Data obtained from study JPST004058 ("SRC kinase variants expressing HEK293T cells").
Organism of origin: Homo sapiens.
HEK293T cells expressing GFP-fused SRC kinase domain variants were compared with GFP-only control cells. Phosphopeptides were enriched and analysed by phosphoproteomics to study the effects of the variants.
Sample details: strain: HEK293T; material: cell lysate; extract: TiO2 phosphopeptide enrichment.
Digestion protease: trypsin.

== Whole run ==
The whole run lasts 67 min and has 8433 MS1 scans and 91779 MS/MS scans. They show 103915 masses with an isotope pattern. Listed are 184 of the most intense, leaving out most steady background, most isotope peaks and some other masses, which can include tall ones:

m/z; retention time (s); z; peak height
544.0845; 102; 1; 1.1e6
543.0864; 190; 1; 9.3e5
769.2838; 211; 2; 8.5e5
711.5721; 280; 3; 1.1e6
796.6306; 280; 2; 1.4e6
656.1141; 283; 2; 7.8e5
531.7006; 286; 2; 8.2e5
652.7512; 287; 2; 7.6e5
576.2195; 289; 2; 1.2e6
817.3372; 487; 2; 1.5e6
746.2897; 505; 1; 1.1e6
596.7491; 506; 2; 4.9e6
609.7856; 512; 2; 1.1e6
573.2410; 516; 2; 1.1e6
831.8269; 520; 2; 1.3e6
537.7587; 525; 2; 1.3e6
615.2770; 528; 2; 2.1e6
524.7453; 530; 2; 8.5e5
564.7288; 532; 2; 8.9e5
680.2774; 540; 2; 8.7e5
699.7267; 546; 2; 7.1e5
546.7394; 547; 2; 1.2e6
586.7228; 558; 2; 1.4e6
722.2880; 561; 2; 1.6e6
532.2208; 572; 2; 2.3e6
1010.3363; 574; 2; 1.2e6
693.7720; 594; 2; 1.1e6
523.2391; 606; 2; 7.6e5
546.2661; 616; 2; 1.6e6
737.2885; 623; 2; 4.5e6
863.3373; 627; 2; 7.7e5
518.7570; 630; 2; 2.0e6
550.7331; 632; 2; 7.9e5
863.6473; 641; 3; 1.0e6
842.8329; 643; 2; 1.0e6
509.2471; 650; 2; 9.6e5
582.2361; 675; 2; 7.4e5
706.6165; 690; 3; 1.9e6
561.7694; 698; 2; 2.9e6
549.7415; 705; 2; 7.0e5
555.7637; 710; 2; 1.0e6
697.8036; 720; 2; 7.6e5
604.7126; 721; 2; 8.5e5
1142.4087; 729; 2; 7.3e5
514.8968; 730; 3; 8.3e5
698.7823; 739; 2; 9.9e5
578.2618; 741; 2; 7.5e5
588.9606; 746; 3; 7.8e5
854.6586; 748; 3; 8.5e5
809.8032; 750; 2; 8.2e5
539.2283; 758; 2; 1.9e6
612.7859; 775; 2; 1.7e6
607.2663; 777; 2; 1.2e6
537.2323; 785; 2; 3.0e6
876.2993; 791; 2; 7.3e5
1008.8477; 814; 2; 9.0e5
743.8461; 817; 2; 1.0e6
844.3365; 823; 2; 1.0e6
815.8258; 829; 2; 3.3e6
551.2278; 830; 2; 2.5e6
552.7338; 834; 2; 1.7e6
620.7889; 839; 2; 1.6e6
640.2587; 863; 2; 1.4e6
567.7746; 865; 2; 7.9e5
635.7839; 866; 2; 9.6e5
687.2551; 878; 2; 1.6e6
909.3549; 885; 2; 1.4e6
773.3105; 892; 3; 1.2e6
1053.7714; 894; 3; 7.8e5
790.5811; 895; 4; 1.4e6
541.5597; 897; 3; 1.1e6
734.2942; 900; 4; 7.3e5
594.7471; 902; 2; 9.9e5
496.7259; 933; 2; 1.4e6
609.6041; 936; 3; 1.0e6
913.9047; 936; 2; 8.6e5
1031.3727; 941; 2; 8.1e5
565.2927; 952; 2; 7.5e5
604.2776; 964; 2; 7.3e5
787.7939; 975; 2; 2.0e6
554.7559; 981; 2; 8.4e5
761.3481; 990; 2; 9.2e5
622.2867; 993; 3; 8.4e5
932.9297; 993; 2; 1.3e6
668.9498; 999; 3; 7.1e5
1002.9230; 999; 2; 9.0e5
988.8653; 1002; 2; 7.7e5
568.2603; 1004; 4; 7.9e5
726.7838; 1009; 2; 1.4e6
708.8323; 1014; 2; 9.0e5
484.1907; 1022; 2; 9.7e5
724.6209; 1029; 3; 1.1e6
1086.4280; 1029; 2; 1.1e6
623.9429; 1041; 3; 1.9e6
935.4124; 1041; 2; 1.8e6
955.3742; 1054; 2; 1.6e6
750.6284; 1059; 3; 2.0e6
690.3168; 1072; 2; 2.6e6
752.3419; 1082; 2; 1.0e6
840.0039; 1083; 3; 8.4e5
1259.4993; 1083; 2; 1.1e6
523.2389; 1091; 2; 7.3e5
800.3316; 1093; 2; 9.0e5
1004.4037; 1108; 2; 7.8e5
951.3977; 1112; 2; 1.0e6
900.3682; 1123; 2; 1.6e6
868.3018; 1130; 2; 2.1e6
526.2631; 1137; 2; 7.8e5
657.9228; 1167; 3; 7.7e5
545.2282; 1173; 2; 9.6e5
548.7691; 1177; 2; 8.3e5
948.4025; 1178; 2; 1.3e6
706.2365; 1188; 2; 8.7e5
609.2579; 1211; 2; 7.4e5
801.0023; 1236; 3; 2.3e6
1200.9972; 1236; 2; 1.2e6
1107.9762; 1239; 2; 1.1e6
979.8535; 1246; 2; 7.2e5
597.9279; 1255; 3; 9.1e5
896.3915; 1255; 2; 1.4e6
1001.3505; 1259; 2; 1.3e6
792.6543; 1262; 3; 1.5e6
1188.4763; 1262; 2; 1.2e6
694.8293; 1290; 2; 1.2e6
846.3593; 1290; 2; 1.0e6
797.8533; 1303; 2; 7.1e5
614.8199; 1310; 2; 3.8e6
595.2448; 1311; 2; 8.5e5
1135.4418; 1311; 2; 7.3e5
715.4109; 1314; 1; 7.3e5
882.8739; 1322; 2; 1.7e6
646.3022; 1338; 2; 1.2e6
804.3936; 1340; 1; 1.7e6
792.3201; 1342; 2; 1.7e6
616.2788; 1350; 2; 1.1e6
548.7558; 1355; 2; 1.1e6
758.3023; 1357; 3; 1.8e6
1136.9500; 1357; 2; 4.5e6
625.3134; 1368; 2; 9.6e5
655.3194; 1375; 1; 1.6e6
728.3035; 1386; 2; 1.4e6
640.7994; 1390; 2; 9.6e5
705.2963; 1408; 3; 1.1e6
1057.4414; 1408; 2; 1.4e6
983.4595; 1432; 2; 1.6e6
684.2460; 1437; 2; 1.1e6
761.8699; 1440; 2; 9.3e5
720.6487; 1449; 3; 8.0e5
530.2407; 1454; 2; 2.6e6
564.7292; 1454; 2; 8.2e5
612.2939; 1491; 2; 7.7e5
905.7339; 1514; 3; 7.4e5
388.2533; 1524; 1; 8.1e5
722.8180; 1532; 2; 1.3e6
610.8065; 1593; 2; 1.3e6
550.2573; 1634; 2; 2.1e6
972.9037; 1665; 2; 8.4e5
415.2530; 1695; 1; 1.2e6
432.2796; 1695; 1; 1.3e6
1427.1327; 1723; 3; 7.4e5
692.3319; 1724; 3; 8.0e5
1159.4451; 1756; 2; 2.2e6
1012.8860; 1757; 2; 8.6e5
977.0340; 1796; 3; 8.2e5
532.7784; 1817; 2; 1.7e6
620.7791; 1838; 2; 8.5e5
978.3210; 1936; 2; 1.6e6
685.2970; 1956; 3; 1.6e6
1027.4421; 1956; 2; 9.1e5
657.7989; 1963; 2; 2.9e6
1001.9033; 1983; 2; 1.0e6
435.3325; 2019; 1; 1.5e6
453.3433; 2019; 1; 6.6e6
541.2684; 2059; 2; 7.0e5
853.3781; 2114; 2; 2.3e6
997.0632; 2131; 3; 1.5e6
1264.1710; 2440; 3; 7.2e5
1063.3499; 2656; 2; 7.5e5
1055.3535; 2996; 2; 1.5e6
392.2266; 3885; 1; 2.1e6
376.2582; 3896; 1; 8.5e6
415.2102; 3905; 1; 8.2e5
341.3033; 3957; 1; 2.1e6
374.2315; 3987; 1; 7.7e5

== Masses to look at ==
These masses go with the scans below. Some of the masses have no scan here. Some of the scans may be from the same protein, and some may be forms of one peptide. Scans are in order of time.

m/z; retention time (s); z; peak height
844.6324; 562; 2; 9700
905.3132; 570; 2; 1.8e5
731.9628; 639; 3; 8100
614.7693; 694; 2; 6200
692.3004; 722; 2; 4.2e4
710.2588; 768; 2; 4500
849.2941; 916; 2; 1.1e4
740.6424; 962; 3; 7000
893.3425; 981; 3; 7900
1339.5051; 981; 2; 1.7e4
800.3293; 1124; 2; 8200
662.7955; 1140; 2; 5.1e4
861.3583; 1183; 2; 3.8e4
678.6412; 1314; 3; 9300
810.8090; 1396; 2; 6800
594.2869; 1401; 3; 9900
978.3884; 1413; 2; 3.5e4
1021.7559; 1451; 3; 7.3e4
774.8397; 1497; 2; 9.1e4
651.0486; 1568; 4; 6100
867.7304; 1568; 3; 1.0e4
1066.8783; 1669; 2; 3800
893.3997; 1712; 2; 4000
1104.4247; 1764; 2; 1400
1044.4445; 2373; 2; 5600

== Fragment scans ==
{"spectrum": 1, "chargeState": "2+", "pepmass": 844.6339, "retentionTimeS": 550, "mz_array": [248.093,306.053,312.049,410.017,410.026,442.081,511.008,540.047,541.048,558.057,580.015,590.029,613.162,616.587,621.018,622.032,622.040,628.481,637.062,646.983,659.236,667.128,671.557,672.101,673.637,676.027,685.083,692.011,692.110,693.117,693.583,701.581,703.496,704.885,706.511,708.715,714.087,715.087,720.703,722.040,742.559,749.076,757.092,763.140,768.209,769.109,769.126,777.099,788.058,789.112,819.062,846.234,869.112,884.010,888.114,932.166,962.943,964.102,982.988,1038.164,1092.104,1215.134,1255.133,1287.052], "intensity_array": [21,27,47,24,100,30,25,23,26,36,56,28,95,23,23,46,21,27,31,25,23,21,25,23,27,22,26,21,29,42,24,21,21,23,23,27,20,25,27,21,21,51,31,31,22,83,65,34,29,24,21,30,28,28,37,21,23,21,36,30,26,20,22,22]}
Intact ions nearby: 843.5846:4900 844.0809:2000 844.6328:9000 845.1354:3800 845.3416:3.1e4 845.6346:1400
Interpretation: no reliable match

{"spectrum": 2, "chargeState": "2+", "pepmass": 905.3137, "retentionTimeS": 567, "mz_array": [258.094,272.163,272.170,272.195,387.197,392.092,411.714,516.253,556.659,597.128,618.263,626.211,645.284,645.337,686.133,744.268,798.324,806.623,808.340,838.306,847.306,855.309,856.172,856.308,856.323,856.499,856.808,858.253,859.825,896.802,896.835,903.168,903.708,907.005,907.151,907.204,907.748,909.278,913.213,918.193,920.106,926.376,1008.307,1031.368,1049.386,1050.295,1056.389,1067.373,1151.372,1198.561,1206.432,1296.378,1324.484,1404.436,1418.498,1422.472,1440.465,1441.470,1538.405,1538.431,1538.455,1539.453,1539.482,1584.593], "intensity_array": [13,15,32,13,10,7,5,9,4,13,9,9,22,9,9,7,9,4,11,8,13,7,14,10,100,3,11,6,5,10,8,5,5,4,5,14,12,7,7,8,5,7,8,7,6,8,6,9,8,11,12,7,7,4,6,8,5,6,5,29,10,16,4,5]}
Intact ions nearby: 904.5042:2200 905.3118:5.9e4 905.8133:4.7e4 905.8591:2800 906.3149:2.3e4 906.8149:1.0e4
Interpretation: HSS(+79.97)PHQS(+79.97)EDEEDPR (90%)
Peak identities: {"y2+": 272.17, "y3+": 387.20, "y5+": 645.28, "y11+": 1418.50, "b3+": 392.09, "b5+": 626.21, "b8+": 1050.30, "b12+": 1538.46, "y12-H3PO4++": 744.27, "b9-H3PO4+": 1067.37, "b12-H3PO4+": 1440.47, "precursor-H3PO4++": 856.32, "precursor-NH3++": 896.80, "b12-H3PO4+ isotope": 1441.47, "b12+ isotope": 1539.45}

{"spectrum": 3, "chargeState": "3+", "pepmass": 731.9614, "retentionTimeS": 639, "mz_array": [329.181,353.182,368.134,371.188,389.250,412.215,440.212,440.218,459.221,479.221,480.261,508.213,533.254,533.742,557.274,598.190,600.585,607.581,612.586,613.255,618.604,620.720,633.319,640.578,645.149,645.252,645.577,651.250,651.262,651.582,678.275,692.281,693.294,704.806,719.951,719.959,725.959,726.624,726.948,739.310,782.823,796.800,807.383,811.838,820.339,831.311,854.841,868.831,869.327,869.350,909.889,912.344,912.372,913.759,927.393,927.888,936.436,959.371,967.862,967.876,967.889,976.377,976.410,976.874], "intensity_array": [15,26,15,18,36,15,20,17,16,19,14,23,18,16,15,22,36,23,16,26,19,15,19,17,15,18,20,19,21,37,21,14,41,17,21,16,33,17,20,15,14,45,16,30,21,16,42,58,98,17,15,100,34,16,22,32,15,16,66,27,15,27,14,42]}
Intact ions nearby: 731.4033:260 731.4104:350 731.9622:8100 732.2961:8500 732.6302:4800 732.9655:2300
Interpretation: EIQSGSSSS(+79.97)DAEESSEDNKK (35%); else EIQSGSS(+79.97)SSDAEESSEDNKK (25%); else EIQSGSSS(+79.97)SDAEESSEDNKK (25%)
Peak identities, taking the likeliest candidate: {"y3+": 389.25, "y5+": 633.32, "y7+": 807.38, "y14++": 796.80, "y16++": 868.83, "y17++": 912.34, "y18++": 976.38, "y18+++": 651.25, "b3+": 371.19, "y15-H2O++": 831.31, "y18-NH3++": 967.86, "b3-H2O+": 353.18, "b4-H2O+": 440.21, "precursor-H2O+++": 725.96, "internal IQS": 329.18, "y18+++ isotope": 651.58, "y16++ isotope": 869.33, "y18++ isotope": 976.87}

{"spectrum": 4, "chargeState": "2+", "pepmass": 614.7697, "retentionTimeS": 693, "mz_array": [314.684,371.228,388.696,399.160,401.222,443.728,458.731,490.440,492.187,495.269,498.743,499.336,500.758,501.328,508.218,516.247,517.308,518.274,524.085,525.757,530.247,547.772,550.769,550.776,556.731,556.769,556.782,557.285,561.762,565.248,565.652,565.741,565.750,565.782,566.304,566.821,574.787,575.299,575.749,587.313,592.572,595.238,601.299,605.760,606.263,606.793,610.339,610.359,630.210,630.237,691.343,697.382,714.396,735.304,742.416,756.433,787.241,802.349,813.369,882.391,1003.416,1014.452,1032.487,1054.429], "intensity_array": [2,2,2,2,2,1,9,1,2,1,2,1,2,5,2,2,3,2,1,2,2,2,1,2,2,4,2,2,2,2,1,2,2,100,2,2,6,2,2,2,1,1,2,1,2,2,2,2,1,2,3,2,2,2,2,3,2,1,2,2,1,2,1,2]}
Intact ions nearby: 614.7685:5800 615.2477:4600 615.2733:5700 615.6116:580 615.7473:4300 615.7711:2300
Interpretation: VDDSSGS(+79.97)IGRR (65%); else VDDSS(+79.97)GSIGRR (25%); else VDDS(+79.97)SGSIGRR (10%)
Peak identities, taking the likeliest candidate: {"y4+": 501.33, "y9+": 1014.45, "b10+": 1054.43, "y7-H3PO4+": 714.40, "y8-NH3+": 882.39, "y8-H3PO4++": 401.22, "y9-H3PO4++": 458.73, "y10-H3PO4++": 516.25, "y10-NH3++": 556.73, "b7-H3PO4+": 630.24, "precursor-H3PO4++": 565.78, "precursor-H2O++": 605.76, "precursor-NH3++": 606.26}

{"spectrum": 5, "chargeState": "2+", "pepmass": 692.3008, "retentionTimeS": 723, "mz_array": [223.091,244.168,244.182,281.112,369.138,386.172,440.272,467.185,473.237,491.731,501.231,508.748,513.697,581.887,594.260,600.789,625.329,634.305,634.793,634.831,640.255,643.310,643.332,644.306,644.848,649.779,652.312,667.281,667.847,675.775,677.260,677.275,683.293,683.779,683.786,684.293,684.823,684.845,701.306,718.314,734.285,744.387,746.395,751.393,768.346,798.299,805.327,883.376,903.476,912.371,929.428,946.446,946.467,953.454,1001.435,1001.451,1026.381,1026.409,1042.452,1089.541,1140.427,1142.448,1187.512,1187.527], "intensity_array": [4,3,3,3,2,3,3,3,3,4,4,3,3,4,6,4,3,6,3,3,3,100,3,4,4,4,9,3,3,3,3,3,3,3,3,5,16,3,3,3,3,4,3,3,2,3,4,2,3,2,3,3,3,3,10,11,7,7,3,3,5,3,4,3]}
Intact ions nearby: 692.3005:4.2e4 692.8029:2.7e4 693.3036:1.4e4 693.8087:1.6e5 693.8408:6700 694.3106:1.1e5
Interpretation: no peptide assigned

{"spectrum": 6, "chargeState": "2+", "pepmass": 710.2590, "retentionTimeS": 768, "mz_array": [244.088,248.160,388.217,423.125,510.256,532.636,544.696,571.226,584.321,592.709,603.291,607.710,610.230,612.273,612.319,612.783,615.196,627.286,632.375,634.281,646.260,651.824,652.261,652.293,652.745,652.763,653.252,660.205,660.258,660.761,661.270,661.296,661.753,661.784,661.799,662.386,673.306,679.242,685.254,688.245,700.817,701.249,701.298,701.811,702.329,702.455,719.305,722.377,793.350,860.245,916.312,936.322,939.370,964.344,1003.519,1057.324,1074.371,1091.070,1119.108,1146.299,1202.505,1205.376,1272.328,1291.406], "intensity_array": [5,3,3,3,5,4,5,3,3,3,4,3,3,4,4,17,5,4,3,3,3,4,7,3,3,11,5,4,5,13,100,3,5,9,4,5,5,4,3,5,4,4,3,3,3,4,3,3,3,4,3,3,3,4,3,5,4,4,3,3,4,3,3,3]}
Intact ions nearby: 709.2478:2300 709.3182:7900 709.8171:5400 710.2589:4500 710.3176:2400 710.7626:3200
Interpretation: KS(+79.97)STS(+79.97)GSDFDTK (25%); else KS(+79.97)STSGS(+79.97)DFDTK (15%); else KSS(+79.97)TS(+79.97)GSDFDTK (15%); else KSS(+79.97)TSGS(+79.97)DFDTK (10%)
Peak identities, taking the likeliest candidate: {"y2+": 248.16, "y4+": 510.26, "y8+": 936.32, "y11+": 1291.41, "b9+": 1057.32, "b6-H3PO4+": 610.23, "b10-H3PO4+": 1074.37, "precursor-H3PO4++": 661.27, "precursor-H2O++": 701.25}

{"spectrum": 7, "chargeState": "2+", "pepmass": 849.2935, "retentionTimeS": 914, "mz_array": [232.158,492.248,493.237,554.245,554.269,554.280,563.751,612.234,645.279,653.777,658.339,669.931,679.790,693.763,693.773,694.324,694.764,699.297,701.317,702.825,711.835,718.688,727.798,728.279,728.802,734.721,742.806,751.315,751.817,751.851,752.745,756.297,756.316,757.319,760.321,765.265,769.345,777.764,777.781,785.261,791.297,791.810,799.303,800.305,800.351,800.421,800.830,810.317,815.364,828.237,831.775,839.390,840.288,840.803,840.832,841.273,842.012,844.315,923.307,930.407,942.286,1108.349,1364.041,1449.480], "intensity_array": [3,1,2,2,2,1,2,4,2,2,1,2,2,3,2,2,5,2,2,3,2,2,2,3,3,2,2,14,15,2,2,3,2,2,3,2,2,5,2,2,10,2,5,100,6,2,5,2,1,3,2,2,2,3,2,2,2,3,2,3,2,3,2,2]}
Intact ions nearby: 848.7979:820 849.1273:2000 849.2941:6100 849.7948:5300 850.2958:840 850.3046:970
Interpretation: SGS(+79.97)YSGRS(+79.97)PS(+79.97)PYGR (40%); else S(+79.97)GSYSGRS(+79.97)PS(+79.97)PYGR (10%); else SGSY(+79.97)SGRS(+79.97)PS(+79.97)PYGR (5%)
Peak identities, taking the likeliest candidate: {"y4+": 492.25, "y6+": 756.32, "y7+": 923.31, "y10++": 612.23, "y11++": 693.76, "b8+": 942.29, "y6-H3PO4+": 658.34, "y12-H3PO4++": 728.28, "b8-H3PO4+": 844.32, "b10-H3PO4+": 1108.35, "precursor-H3PO4++": 800.31, "precursor-H2O++": 840.29}

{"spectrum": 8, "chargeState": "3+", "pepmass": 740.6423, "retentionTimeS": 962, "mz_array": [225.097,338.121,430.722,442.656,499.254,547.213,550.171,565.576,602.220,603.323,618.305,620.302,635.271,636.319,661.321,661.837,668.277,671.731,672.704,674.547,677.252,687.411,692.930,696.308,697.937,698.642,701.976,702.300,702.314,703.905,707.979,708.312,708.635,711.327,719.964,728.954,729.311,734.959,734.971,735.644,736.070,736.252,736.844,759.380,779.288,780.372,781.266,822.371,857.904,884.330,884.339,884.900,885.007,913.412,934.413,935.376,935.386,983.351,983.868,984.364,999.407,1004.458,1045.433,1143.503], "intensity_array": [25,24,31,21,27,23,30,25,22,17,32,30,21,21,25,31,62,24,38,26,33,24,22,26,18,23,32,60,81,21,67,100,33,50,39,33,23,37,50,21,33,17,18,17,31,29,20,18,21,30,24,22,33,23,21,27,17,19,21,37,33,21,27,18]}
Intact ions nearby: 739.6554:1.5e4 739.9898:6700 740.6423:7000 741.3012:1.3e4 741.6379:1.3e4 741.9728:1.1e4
Interpretation: MS(+79.97)HSSSSDTDINEIHTNHK (30%); else MSHS(+79.97)SSSDTDINEIHTNHK (25%); else MSHSS(+79.97)SSDTDINEIHTNHK (15%); else MSHSSS(+79.97)SDTDINEIHTNHK (10%)
Peak identities, taking the likeliest candidate: {"y4+": 499.25, "y5+": 636.32, "y11++": 661.32, "b12++": 671.73, "b13++": 736.25, "y5-H2O+": 618.31, "y7-H2O++": 430.72, "precursor-H3PO4+++": 707.98, "precursor-NH3+++": 734.96, "precursor-H3PO4+++ isotope": 708.31}

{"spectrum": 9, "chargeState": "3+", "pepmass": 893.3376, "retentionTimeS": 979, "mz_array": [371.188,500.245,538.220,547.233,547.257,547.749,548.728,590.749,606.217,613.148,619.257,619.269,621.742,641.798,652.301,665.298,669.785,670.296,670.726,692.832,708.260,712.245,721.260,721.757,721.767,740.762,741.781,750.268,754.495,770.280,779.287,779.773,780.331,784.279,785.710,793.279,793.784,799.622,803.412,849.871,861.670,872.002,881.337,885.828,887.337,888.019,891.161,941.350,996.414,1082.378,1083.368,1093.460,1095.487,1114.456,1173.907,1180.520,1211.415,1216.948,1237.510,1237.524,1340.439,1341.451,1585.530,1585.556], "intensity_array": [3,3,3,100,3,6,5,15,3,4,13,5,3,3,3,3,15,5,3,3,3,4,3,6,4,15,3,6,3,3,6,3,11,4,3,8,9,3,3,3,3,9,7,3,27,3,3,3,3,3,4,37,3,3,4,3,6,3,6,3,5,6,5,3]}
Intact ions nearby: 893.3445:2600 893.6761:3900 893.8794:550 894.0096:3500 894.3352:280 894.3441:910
Interpretation: LQEEGGGS(+79.97)DEEETGSPSEDGM(+15.99)QSAR (90%)
Peak identities: {"y6+": 665.30, "y7+": 780.33, "y9+": 996.41, "y10+": 1093.46, "y10++": 547.23, "y11++": 590.75, "y12+": 1237.51, "y12++": 619.26, "y13++": 669.79, "b3+": 371.19, "b10+": 1082.38, "b11+": 1211.42, "b12+": 1340.44, "b15+": 1585.56, "y10-H2O++": 538.22, "precursor-CH4SO+++": 872.00, "precursor-H2O+++": 887.34, "b12+ isotope": 1341.45}

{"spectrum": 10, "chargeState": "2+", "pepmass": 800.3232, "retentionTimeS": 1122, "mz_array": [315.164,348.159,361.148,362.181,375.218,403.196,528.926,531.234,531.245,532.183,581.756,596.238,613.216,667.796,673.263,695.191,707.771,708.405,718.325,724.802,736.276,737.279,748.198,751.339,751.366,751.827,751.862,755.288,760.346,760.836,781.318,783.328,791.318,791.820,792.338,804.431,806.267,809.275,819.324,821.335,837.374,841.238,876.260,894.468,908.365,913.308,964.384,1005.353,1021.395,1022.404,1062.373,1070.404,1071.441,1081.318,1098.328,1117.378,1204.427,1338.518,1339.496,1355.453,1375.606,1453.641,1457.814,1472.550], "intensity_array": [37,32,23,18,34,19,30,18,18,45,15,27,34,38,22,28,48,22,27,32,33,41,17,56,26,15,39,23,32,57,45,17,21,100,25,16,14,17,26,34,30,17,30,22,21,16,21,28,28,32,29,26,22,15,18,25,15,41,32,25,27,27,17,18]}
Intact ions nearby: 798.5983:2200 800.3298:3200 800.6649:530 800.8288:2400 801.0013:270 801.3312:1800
Interpretation: KGESEC(+57.02)QY(+79.97)YIDK (60%); else KGESEC(+57.02)QYY(+79.97)IDK (40%)
Peak identities, taking the likeliest candidate: {"y3+": 375.22, "y5+": 781.32, "y10++": 707.77, "y11++": 736.28, "b3+": 315.16, "b5+": 531.25, "b7+": 819.32, "b8+": 1062.37, "b9++": 613.22, "b10+": 1338.52, "b6-H2O+": 673.26, "precursor-H3PO4++": 751.34, "precursor-H2O++": 791.32, "precursor-NH3++": 791.82, "internal C(+57.02)QY(+79.97)Y": 695.19}

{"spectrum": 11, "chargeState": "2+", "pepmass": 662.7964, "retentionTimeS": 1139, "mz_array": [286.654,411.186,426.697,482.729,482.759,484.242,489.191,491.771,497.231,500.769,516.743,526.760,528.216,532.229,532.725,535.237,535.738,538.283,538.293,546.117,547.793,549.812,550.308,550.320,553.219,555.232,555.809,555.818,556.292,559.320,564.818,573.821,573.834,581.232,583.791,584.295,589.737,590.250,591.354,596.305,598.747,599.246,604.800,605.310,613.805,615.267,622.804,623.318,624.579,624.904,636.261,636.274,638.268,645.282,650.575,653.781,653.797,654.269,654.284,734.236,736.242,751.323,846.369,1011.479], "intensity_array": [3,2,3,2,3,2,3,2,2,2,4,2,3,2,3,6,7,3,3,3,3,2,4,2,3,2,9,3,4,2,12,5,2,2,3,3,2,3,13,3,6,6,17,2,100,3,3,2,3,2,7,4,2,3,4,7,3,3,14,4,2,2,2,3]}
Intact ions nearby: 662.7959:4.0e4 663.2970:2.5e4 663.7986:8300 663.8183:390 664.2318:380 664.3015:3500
Interpretation: RRSSS(+79.97)PFLS(+79.97)K (25%); else RRS(+79.97)SS(+79.97)PFLSK (25%); else RRSS(+79.97)S(+79.97)PFLSK (15%); else RRS(+79.97)SSPFLS(+79.97)K (10%)
Peak identities, taking the likeliest candidate: {"b5+": 654.27, "b6+": 751.32, "b8+": 1011.48, "b9++": 589.74, "b5-H3PO4+": 556.29, "b5-H2O+": 636.26, "b8-H2O++": 497.23, "b9-NH3++": 581.23, "precursor-H3PO4++": 613.81, "precursor-H2O++": 653.78, "precursor-NH3++": 654.28}

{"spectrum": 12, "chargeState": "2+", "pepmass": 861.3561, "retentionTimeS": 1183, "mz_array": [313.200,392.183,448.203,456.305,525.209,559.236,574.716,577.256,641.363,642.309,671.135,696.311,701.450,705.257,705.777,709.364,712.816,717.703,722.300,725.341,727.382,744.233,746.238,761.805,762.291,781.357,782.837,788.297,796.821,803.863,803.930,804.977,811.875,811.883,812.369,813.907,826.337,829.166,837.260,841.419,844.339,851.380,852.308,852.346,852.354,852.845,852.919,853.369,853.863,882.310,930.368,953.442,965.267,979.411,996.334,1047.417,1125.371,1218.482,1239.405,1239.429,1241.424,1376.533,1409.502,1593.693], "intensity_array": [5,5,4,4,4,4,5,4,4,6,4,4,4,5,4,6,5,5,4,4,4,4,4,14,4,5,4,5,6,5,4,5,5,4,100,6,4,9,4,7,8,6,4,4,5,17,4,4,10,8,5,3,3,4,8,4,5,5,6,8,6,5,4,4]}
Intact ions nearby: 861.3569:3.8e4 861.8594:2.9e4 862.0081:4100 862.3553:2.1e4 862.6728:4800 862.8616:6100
Interpretation: AQLGINEDHS(+79.97)EGDEK (99%)
Peak identities: {"y4+": 448.20, "y5+": 577.26, "y6+": 744.23, "y8+": 996.33, "y9+": 1125.37, "y10+": 1239.41, "y12+": 1409.50, "y12++": 705.26, "y13++": 761.81, "b8+": 841.42, "b14++": 788.30, "y5-H2O+": 559.24, "y13-H3PO4++": 712.82, "b7-NH3+": 709.36, "precursor-H3PO4++": 812.37, "precursor-H2O++": 852.35, "precursor-NH3++": 852.85}

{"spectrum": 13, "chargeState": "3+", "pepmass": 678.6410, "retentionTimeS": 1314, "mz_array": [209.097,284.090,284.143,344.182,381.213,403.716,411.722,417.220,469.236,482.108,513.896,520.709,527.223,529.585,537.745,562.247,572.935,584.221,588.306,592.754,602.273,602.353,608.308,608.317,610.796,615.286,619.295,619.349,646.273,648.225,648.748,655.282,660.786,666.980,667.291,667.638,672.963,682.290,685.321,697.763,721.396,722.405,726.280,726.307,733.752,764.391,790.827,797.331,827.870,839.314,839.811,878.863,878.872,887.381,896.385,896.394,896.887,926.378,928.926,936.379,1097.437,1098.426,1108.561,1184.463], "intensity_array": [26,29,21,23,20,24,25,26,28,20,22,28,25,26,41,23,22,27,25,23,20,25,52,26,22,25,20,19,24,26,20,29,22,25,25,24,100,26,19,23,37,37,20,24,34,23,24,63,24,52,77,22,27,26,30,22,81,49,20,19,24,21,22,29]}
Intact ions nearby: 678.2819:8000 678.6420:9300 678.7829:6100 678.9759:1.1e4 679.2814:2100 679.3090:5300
Interpretation: NKPGPNIESGNEDDDASFK (99%)
Peak identities: {"y3+": 381.21, "y5++": 284.14, "y7+": 797.33, "y8+": 926.38, "y9++": 520.71, "y10+": 1097.44, "y11+": 1184.46, "y17++": 896.39, "b6+": 608.32, "b7+": 721.40, "b9++": 469.24, "b12++": 619.30, "y11-NH3++": 584.22, "y12-NH3++": 648.75, "y17-H2O++": 887.38, "precursor-NH3+++": 672.96, "internal PGPNIE": 608.31}

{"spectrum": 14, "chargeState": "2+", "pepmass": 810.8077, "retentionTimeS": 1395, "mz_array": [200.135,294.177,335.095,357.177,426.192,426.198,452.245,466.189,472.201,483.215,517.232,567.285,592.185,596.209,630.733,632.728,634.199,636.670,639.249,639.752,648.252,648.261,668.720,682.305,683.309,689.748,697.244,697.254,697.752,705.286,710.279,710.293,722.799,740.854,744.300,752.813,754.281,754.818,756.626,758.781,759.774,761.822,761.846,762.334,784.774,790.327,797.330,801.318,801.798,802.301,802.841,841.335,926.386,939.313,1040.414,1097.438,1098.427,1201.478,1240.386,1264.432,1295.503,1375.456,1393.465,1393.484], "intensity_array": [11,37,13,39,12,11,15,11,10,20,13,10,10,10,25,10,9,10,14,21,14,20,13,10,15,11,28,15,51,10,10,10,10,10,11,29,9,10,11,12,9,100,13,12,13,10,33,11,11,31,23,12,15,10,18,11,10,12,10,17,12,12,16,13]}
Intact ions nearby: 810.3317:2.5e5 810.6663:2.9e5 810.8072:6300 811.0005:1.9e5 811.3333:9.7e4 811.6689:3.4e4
Relative to scan 13, the neutral mass is about 413.30 Da lighter. Recurring here: that scan's y7+, y8+ and y10+.
Interpretation: NIES(+79.97)GNEDDDASFK (99%)
Peak identities: {"y2+": 294.18, "y4+": 452.25, "y5+": 567.29, "y6+": 682.31, "y7+": 797.33, "y8+": 926.39, "y9+": 1040.41, "y10+": 1097.44, "y11+": 1264.43, "y11++": 632.73, "y12+": 1393.48, "y12++": 697.24, "b3+": 357.18, "b8+": 939.31, "b11+": 1240.39, "y12-H3PO4+": 1295.50, "y12-H2O+": 1375.46, "y12-H3PO4++": 648.25, "b4-H3PO4+": 426.20, "b5-H3PO4+": 483.22, "b8-H3PO4+": 841.34, "precursor-H3PO4++": 761.82, "precursor-H2O++": 801.80, "precursor-NH3++": 802.30}

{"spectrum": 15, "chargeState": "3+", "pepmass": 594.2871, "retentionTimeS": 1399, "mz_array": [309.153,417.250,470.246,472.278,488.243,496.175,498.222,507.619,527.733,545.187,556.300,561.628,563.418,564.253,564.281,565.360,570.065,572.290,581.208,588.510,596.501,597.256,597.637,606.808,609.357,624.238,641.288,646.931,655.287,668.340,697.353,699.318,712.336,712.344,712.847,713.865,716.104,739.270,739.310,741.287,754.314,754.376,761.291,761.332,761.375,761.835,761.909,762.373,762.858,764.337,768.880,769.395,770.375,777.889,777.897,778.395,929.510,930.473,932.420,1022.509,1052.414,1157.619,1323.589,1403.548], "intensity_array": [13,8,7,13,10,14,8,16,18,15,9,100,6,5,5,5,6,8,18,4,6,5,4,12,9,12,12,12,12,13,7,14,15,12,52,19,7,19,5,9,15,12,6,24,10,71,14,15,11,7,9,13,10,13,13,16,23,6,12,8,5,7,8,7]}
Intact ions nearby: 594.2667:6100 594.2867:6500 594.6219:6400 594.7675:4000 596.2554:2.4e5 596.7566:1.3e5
Interpretation: KQS(+79.97)EADLAETRPDLK (98%)
Peak identities: {"y4+": 472.28, "y8+": 929.51, "y10+": 1157.62, "y13++": 762.86, "b5+": 624.24, "b6+": 739.27, "b9+": 1052.41, "b11++": 655.29, "b13++": 761.33, "y13-H3PO4++": 713.87, "y14-H3PO4++": 777.89, "b6-H3PO4+": 641.29, "b7-H3PO4+": 754.38, "b13-H3PO4++": 712.34, "b14-H3PO4++": 768.88, "precursor-H3PO4+++": 561.63, "y14-H3PO4++ isotope": 778.40}

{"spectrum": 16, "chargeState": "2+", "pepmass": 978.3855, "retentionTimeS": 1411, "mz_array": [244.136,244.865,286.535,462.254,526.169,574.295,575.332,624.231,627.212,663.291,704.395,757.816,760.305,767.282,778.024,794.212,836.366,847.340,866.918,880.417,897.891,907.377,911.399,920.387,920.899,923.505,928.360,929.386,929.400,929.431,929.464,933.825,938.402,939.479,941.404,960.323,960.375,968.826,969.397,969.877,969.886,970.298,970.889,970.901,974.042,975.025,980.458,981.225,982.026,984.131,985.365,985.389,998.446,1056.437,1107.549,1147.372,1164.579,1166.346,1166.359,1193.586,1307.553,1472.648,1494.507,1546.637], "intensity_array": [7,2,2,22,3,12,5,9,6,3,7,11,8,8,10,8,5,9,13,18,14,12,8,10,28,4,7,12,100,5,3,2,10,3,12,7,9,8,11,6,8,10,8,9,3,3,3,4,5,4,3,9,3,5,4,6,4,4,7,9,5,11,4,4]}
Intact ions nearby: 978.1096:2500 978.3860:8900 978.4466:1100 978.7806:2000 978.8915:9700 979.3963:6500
Interpretation: RSS(+79.97)DTS(+79.97)GNEASEIESVK (35%); else RS(+79.97)SDTS(+79.97)GNEASEIESVK (25%); else RSS(+79.97)DTSGNEAS(+79.97)EIESVK (15%); else RS(+79.97)SDTSGNEAS(+79.97)EIESVK (10%)
Peak identities, taking the likeliest candidate: {"y4+": 462.25, "y5+": 575.33, "y6+": 704.40, "b2+": 244.14, "b4+": 526.17, "b5+": 627.21, "b6+": 794.21, "b13+": 1494.51, "precursor-H3PO4++": 929.40, "precursor-H2O++": 969.40, "precursor-NH3++": 969.88}

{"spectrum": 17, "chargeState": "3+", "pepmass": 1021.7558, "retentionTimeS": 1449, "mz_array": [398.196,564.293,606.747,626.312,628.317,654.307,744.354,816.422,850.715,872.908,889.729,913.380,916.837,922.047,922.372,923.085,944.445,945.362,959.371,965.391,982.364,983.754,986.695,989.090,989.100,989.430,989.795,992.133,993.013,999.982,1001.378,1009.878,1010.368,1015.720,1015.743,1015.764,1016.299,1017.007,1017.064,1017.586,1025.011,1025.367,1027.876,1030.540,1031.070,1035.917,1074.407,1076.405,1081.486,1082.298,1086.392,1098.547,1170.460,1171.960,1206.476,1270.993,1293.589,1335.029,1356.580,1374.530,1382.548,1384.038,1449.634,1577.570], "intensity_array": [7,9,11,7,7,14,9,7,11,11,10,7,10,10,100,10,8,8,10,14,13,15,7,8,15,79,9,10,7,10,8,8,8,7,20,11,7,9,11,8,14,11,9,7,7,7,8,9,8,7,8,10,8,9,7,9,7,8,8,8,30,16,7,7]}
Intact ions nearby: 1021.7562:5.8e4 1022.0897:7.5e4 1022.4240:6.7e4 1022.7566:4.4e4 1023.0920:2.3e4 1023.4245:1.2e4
Interpretation: unassigned

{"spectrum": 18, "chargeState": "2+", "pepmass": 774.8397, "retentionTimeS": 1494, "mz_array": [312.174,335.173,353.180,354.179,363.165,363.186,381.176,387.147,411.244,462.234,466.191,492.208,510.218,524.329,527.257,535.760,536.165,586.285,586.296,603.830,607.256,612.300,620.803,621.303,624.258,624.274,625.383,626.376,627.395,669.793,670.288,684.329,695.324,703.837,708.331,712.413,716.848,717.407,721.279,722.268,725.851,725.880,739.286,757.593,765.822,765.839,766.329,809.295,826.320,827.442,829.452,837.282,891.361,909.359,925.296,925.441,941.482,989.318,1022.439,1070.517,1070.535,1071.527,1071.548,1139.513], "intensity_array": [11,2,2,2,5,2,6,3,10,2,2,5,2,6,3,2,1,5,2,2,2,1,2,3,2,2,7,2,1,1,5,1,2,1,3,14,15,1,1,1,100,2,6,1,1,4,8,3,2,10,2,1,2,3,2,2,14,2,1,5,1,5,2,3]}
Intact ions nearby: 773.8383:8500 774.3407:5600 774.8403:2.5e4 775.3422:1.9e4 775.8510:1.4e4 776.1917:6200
Interpretation: (-17.03)-QVS(+79.97)TENDSTLVHR (90%); else (-17.03)-QVST(+79.97)ENDSTLVHR (5%)
Peak identities, taking the likeliest candidate: {"y2+": 312.17, "y3+": 411.24, "y4+": 524.33, "y5+": 625.38, "y6+": 712.41, "y7+": 827.44, "y8+": 941.48, "y9+": 1070.52, "y9++": 535.76, "y10++": 586.29, "y11++": 669.79, "b7+": 837.28, "y8-H2O++": 462.23, "y9-NH3++": 527.26, "y11-H3PO4++": 620.80, "b4-H3PO4+": 381.18, "b5-H3PO4+": 510.22, "b6-H3PO4+": 624.26, "b7-H3PO4+": 739.29, "b8-H3PO4+": 826.32, "b11-H3PO4+": 1139.51, "precursor-H3PO4++": 725.85, "precursor-H2O++": 765.84, "precursor-NH3++": 766.33, "y11-H3PO4++ isotope": 621.30, "y9+ isotope": 1071.53}

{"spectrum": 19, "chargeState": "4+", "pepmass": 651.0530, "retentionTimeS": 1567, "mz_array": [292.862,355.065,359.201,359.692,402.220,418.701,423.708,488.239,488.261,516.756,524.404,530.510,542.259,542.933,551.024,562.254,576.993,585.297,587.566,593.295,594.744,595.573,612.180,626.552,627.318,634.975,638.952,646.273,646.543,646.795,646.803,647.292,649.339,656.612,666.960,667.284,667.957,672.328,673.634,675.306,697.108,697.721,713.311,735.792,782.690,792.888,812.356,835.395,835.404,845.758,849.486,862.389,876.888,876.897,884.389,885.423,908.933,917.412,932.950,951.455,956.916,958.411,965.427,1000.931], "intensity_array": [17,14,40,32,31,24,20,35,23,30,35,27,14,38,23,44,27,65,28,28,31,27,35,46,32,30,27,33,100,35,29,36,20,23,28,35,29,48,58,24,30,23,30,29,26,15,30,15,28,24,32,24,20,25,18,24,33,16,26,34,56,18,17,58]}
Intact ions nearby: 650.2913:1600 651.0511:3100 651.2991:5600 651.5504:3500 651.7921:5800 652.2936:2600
Interpretation: QQDLHLESPQRQPEY(+79.97)SPESPR (85%)
Peak identities: {"y3+": 359.20, "y4+": 488.24, "y5+": 585.30, "y6+": 672.33, "y11++": 713.31, "b8+": 951.46, "b15++": 965.43, "b7-H2O++": 423.71, "b14-NH3++": 835.40, "b15-NH3++": 956.92, "precursor-H3PO4++++": 626.55, "precursor-H2O++++": 646.54, "precursor-NH3++++": 646.80}

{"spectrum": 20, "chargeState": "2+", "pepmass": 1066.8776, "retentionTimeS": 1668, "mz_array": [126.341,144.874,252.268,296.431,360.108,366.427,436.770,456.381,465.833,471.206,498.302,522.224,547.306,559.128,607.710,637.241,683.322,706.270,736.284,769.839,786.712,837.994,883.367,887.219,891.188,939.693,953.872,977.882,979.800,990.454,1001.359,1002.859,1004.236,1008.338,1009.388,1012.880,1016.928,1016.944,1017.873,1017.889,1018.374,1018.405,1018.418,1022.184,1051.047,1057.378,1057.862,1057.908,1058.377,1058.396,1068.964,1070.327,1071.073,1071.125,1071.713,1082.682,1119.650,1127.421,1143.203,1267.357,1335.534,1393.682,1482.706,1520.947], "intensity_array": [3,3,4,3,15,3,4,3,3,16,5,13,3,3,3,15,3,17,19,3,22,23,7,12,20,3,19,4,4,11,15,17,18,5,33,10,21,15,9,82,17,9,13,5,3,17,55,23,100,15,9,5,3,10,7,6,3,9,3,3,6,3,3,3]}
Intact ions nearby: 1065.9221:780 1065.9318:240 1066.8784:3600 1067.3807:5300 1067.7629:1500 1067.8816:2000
Interpretation: EGPGEEHFEDMAS(+79.97)DEDMK (60%)
Peak identities: {"y4+": 522.22, "y5+": 637.24, "b7+": 736.28, "b8+": 883.37, "b10+": 1127.42, "y6-H3PO4+": 706.27, "precursor-H3PO4++": 1017.89, "precursor-H2O++": 1057.86, "precursor-NH3++": 1058.38}

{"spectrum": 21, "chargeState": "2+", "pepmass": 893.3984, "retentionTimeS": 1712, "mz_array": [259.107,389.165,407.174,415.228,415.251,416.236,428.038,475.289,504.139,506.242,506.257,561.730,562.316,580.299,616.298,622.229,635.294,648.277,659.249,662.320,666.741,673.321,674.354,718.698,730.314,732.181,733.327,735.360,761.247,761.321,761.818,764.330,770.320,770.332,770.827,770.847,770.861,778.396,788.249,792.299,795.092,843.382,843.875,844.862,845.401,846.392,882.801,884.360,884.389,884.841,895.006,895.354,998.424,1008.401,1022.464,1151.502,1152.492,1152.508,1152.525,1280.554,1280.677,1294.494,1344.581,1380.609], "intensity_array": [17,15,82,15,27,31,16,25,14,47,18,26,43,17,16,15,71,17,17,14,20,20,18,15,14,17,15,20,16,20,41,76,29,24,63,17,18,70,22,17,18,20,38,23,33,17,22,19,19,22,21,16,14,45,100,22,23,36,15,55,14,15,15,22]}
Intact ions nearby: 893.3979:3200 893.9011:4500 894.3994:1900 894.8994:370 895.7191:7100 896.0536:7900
Interpretation: VFC(+57.02)VEEEDSESSLQK (99%)
Peak identities: {"y4+": 475.29, "y5+": 562.32, "y7+": 778.40, "y9+": 1022.46, "y10+": 1151.50, "y11+": 1280.55, "y13++": 770.33, "y14++": 843.88, "b3+": 407.17, "b4+": 506.24, "b5+": 635.29, "b6+": 764.33, "b8+": 1008.40, "y13-H2O++": 761.32, "y13-NH3++": 761.82, "b3-H2O+": 389.17, "precursor-H2O++": 884.39}

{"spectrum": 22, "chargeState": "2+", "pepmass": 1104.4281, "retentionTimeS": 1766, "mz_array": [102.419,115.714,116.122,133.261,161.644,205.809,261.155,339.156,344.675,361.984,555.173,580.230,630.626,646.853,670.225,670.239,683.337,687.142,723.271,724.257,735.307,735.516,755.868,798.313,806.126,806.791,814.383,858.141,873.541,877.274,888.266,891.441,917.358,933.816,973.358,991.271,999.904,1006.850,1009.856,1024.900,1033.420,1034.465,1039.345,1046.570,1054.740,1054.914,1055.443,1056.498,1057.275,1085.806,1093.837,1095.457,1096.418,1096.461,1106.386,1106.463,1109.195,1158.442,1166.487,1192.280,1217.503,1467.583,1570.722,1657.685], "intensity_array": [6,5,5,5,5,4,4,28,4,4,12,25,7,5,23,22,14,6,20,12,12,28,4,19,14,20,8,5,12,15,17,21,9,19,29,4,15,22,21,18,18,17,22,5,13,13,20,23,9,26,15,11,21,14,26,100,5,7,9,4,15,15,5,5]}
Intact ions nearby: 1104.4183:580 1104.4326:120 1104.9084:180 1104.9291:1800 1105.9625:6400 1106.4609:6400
Interpretation: (-17.03)-QDDSPSGASYGQDY(+79.97)DLSPSR (80%); else (-17.03)-QDDSPSGASYGQDYDLS(+79.97)PSR (5%)
Peak identities, taking the likeliest candidate: {"y7+": 917.36, "y10+": 1217.50, "y12+": 1467.58, "y14++": 798.31, "b7+": 670.23, "b8-H2O+": 723.27, "b10-H2O+": 973.36, "b12-H2O+": 1158.44, "precursor-H3PO4++": 1055.44}

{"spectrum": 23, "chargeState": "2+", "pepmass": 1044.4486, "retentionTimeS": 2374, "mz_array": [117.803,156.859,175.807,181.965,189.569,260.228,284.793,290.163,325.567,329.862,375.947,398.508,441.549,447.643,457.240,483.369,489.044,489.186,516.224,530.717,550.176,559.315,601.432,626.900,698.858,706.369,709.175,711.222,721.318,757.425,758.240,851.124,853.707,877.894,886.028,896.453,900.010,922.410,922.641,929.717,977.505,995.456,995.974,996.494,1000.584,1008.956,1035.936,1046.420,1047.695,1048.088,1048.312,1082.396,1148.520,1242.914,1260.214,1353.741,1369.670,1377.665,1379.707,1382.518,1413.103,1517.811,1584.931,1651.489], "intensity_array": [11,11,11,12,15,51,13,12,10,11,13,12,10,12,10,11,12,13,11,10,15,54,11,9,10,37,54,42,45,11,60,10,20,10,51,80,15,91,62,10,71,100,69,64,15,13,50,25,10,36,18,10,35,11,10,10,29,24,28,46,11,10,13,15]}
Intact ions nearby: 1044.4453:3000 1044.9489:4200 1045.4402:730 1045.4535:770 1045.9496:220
Interpretation: DEALS(+79.97)DGDDLRDFPSDLK (90%)
Peak identities: {"y5+": 559.32, "y6+": 706.37, "y8+": 977.51, "y12+": 1377.67, "y16++": 922.41, "b6+": 711.22, "b12+": 1382.52, "y15-H2O++": 877.89, "precursor-H3PO4++": 995.46, "precursor-NH3++": 1035.94}

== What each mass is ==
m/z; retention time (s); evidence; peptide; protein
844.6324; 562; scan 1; unlabelled; -
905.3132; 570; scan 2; HSS(+79.97)PHQS(+79.97)EDEEDPR; GYS1
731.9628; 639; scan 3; EIQSGSSSS(+79.97)DAEESSEDNKK (site uncertain); ATRX
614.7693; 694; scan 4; VDDSSGS(+79.97)IGRR (site uncertain); GARS1
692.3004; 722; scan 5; unlabelled; -
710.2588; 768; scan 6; KS(+79.97)STS(+79.97)GSDFDTK (only a guess); ATRX, if the peptide is right
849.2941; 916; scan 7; SGS(+79.97)YSGRS(+79.97)PS(+79.97)PYGR (only a guess); CDK12, if the peptide is right
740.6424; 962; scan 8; MS(+79.97)HSSSSDTDINEIHTNHK (only a guess); ATRX, if the peptide is right
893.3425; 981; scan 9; LQEEGGGS(+79.97)DEEETGSPSEDGM(+15.99)QSAR; PWP1
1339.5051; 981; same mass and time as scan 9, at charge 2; LQEEGGGS(+79.97)DEEETGSPSEDGM(+15.99)QSAR; PWP1
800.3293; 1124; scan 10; KGESEC(+57.02)QY(+79.97)YIDK (site uncertain); NET1
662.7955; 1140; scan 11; RRSSS(+79.97)PFLS(+79.97)K (only a guess); CDK12, if the peptide is right
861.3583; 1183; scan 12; AQLGINEDHS(+79.97)EGDEK; SPECC1L
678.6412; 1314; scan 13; NKPGPNIESGNEDDDASFK; EIF5B
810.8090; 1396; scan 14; NIES(+79.97)GNEDDDASFK; EIF5B
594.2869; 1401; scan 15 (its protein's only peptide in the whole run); KQS(+79.97)EADLAETRPDLK; LAYN (rests on one peptide)
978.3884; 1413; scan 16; RSS(+79.97)DTS(+79.97)GNEASEIESVK (only a guess); CENPU, if the peptide is right
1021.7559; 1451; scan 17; unlabelled; -
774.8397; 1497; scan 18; (-17.03)-QVS(+79.97)TENDSTLVHR (site uncertain); MYCBP2
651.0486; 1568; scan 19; QQDLHLESPQRQPEY(+79.97)SPESPR; CCDC86
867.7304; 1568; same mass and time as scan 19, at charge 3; QQDLHLESPQRQPEY(+79.97)SPESPR; CCDC86
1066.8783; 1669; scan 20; EGPGEEHFEDMAS(+79.97)DEDMK (uncertain); ARID3A, if the peptide is right
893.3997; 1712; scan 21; VFC(+57.02)VEEEDSESSLQK; RRP1B
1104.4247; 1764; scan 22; (-17.03)-QDDSPSGASYGQDY(+79.97)DLSPSR (site uncertain); CDK12
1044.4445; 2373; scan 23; DEALS(+79.97)DGDDLRDFPSDLK; XPC

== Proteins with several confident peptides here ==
- Scans 13 and 14: 2 peptides of Eukaryotic translation initiation factor 5B (EIF5B, O60841). These scans cover residues 206-224 of its 1220 residues.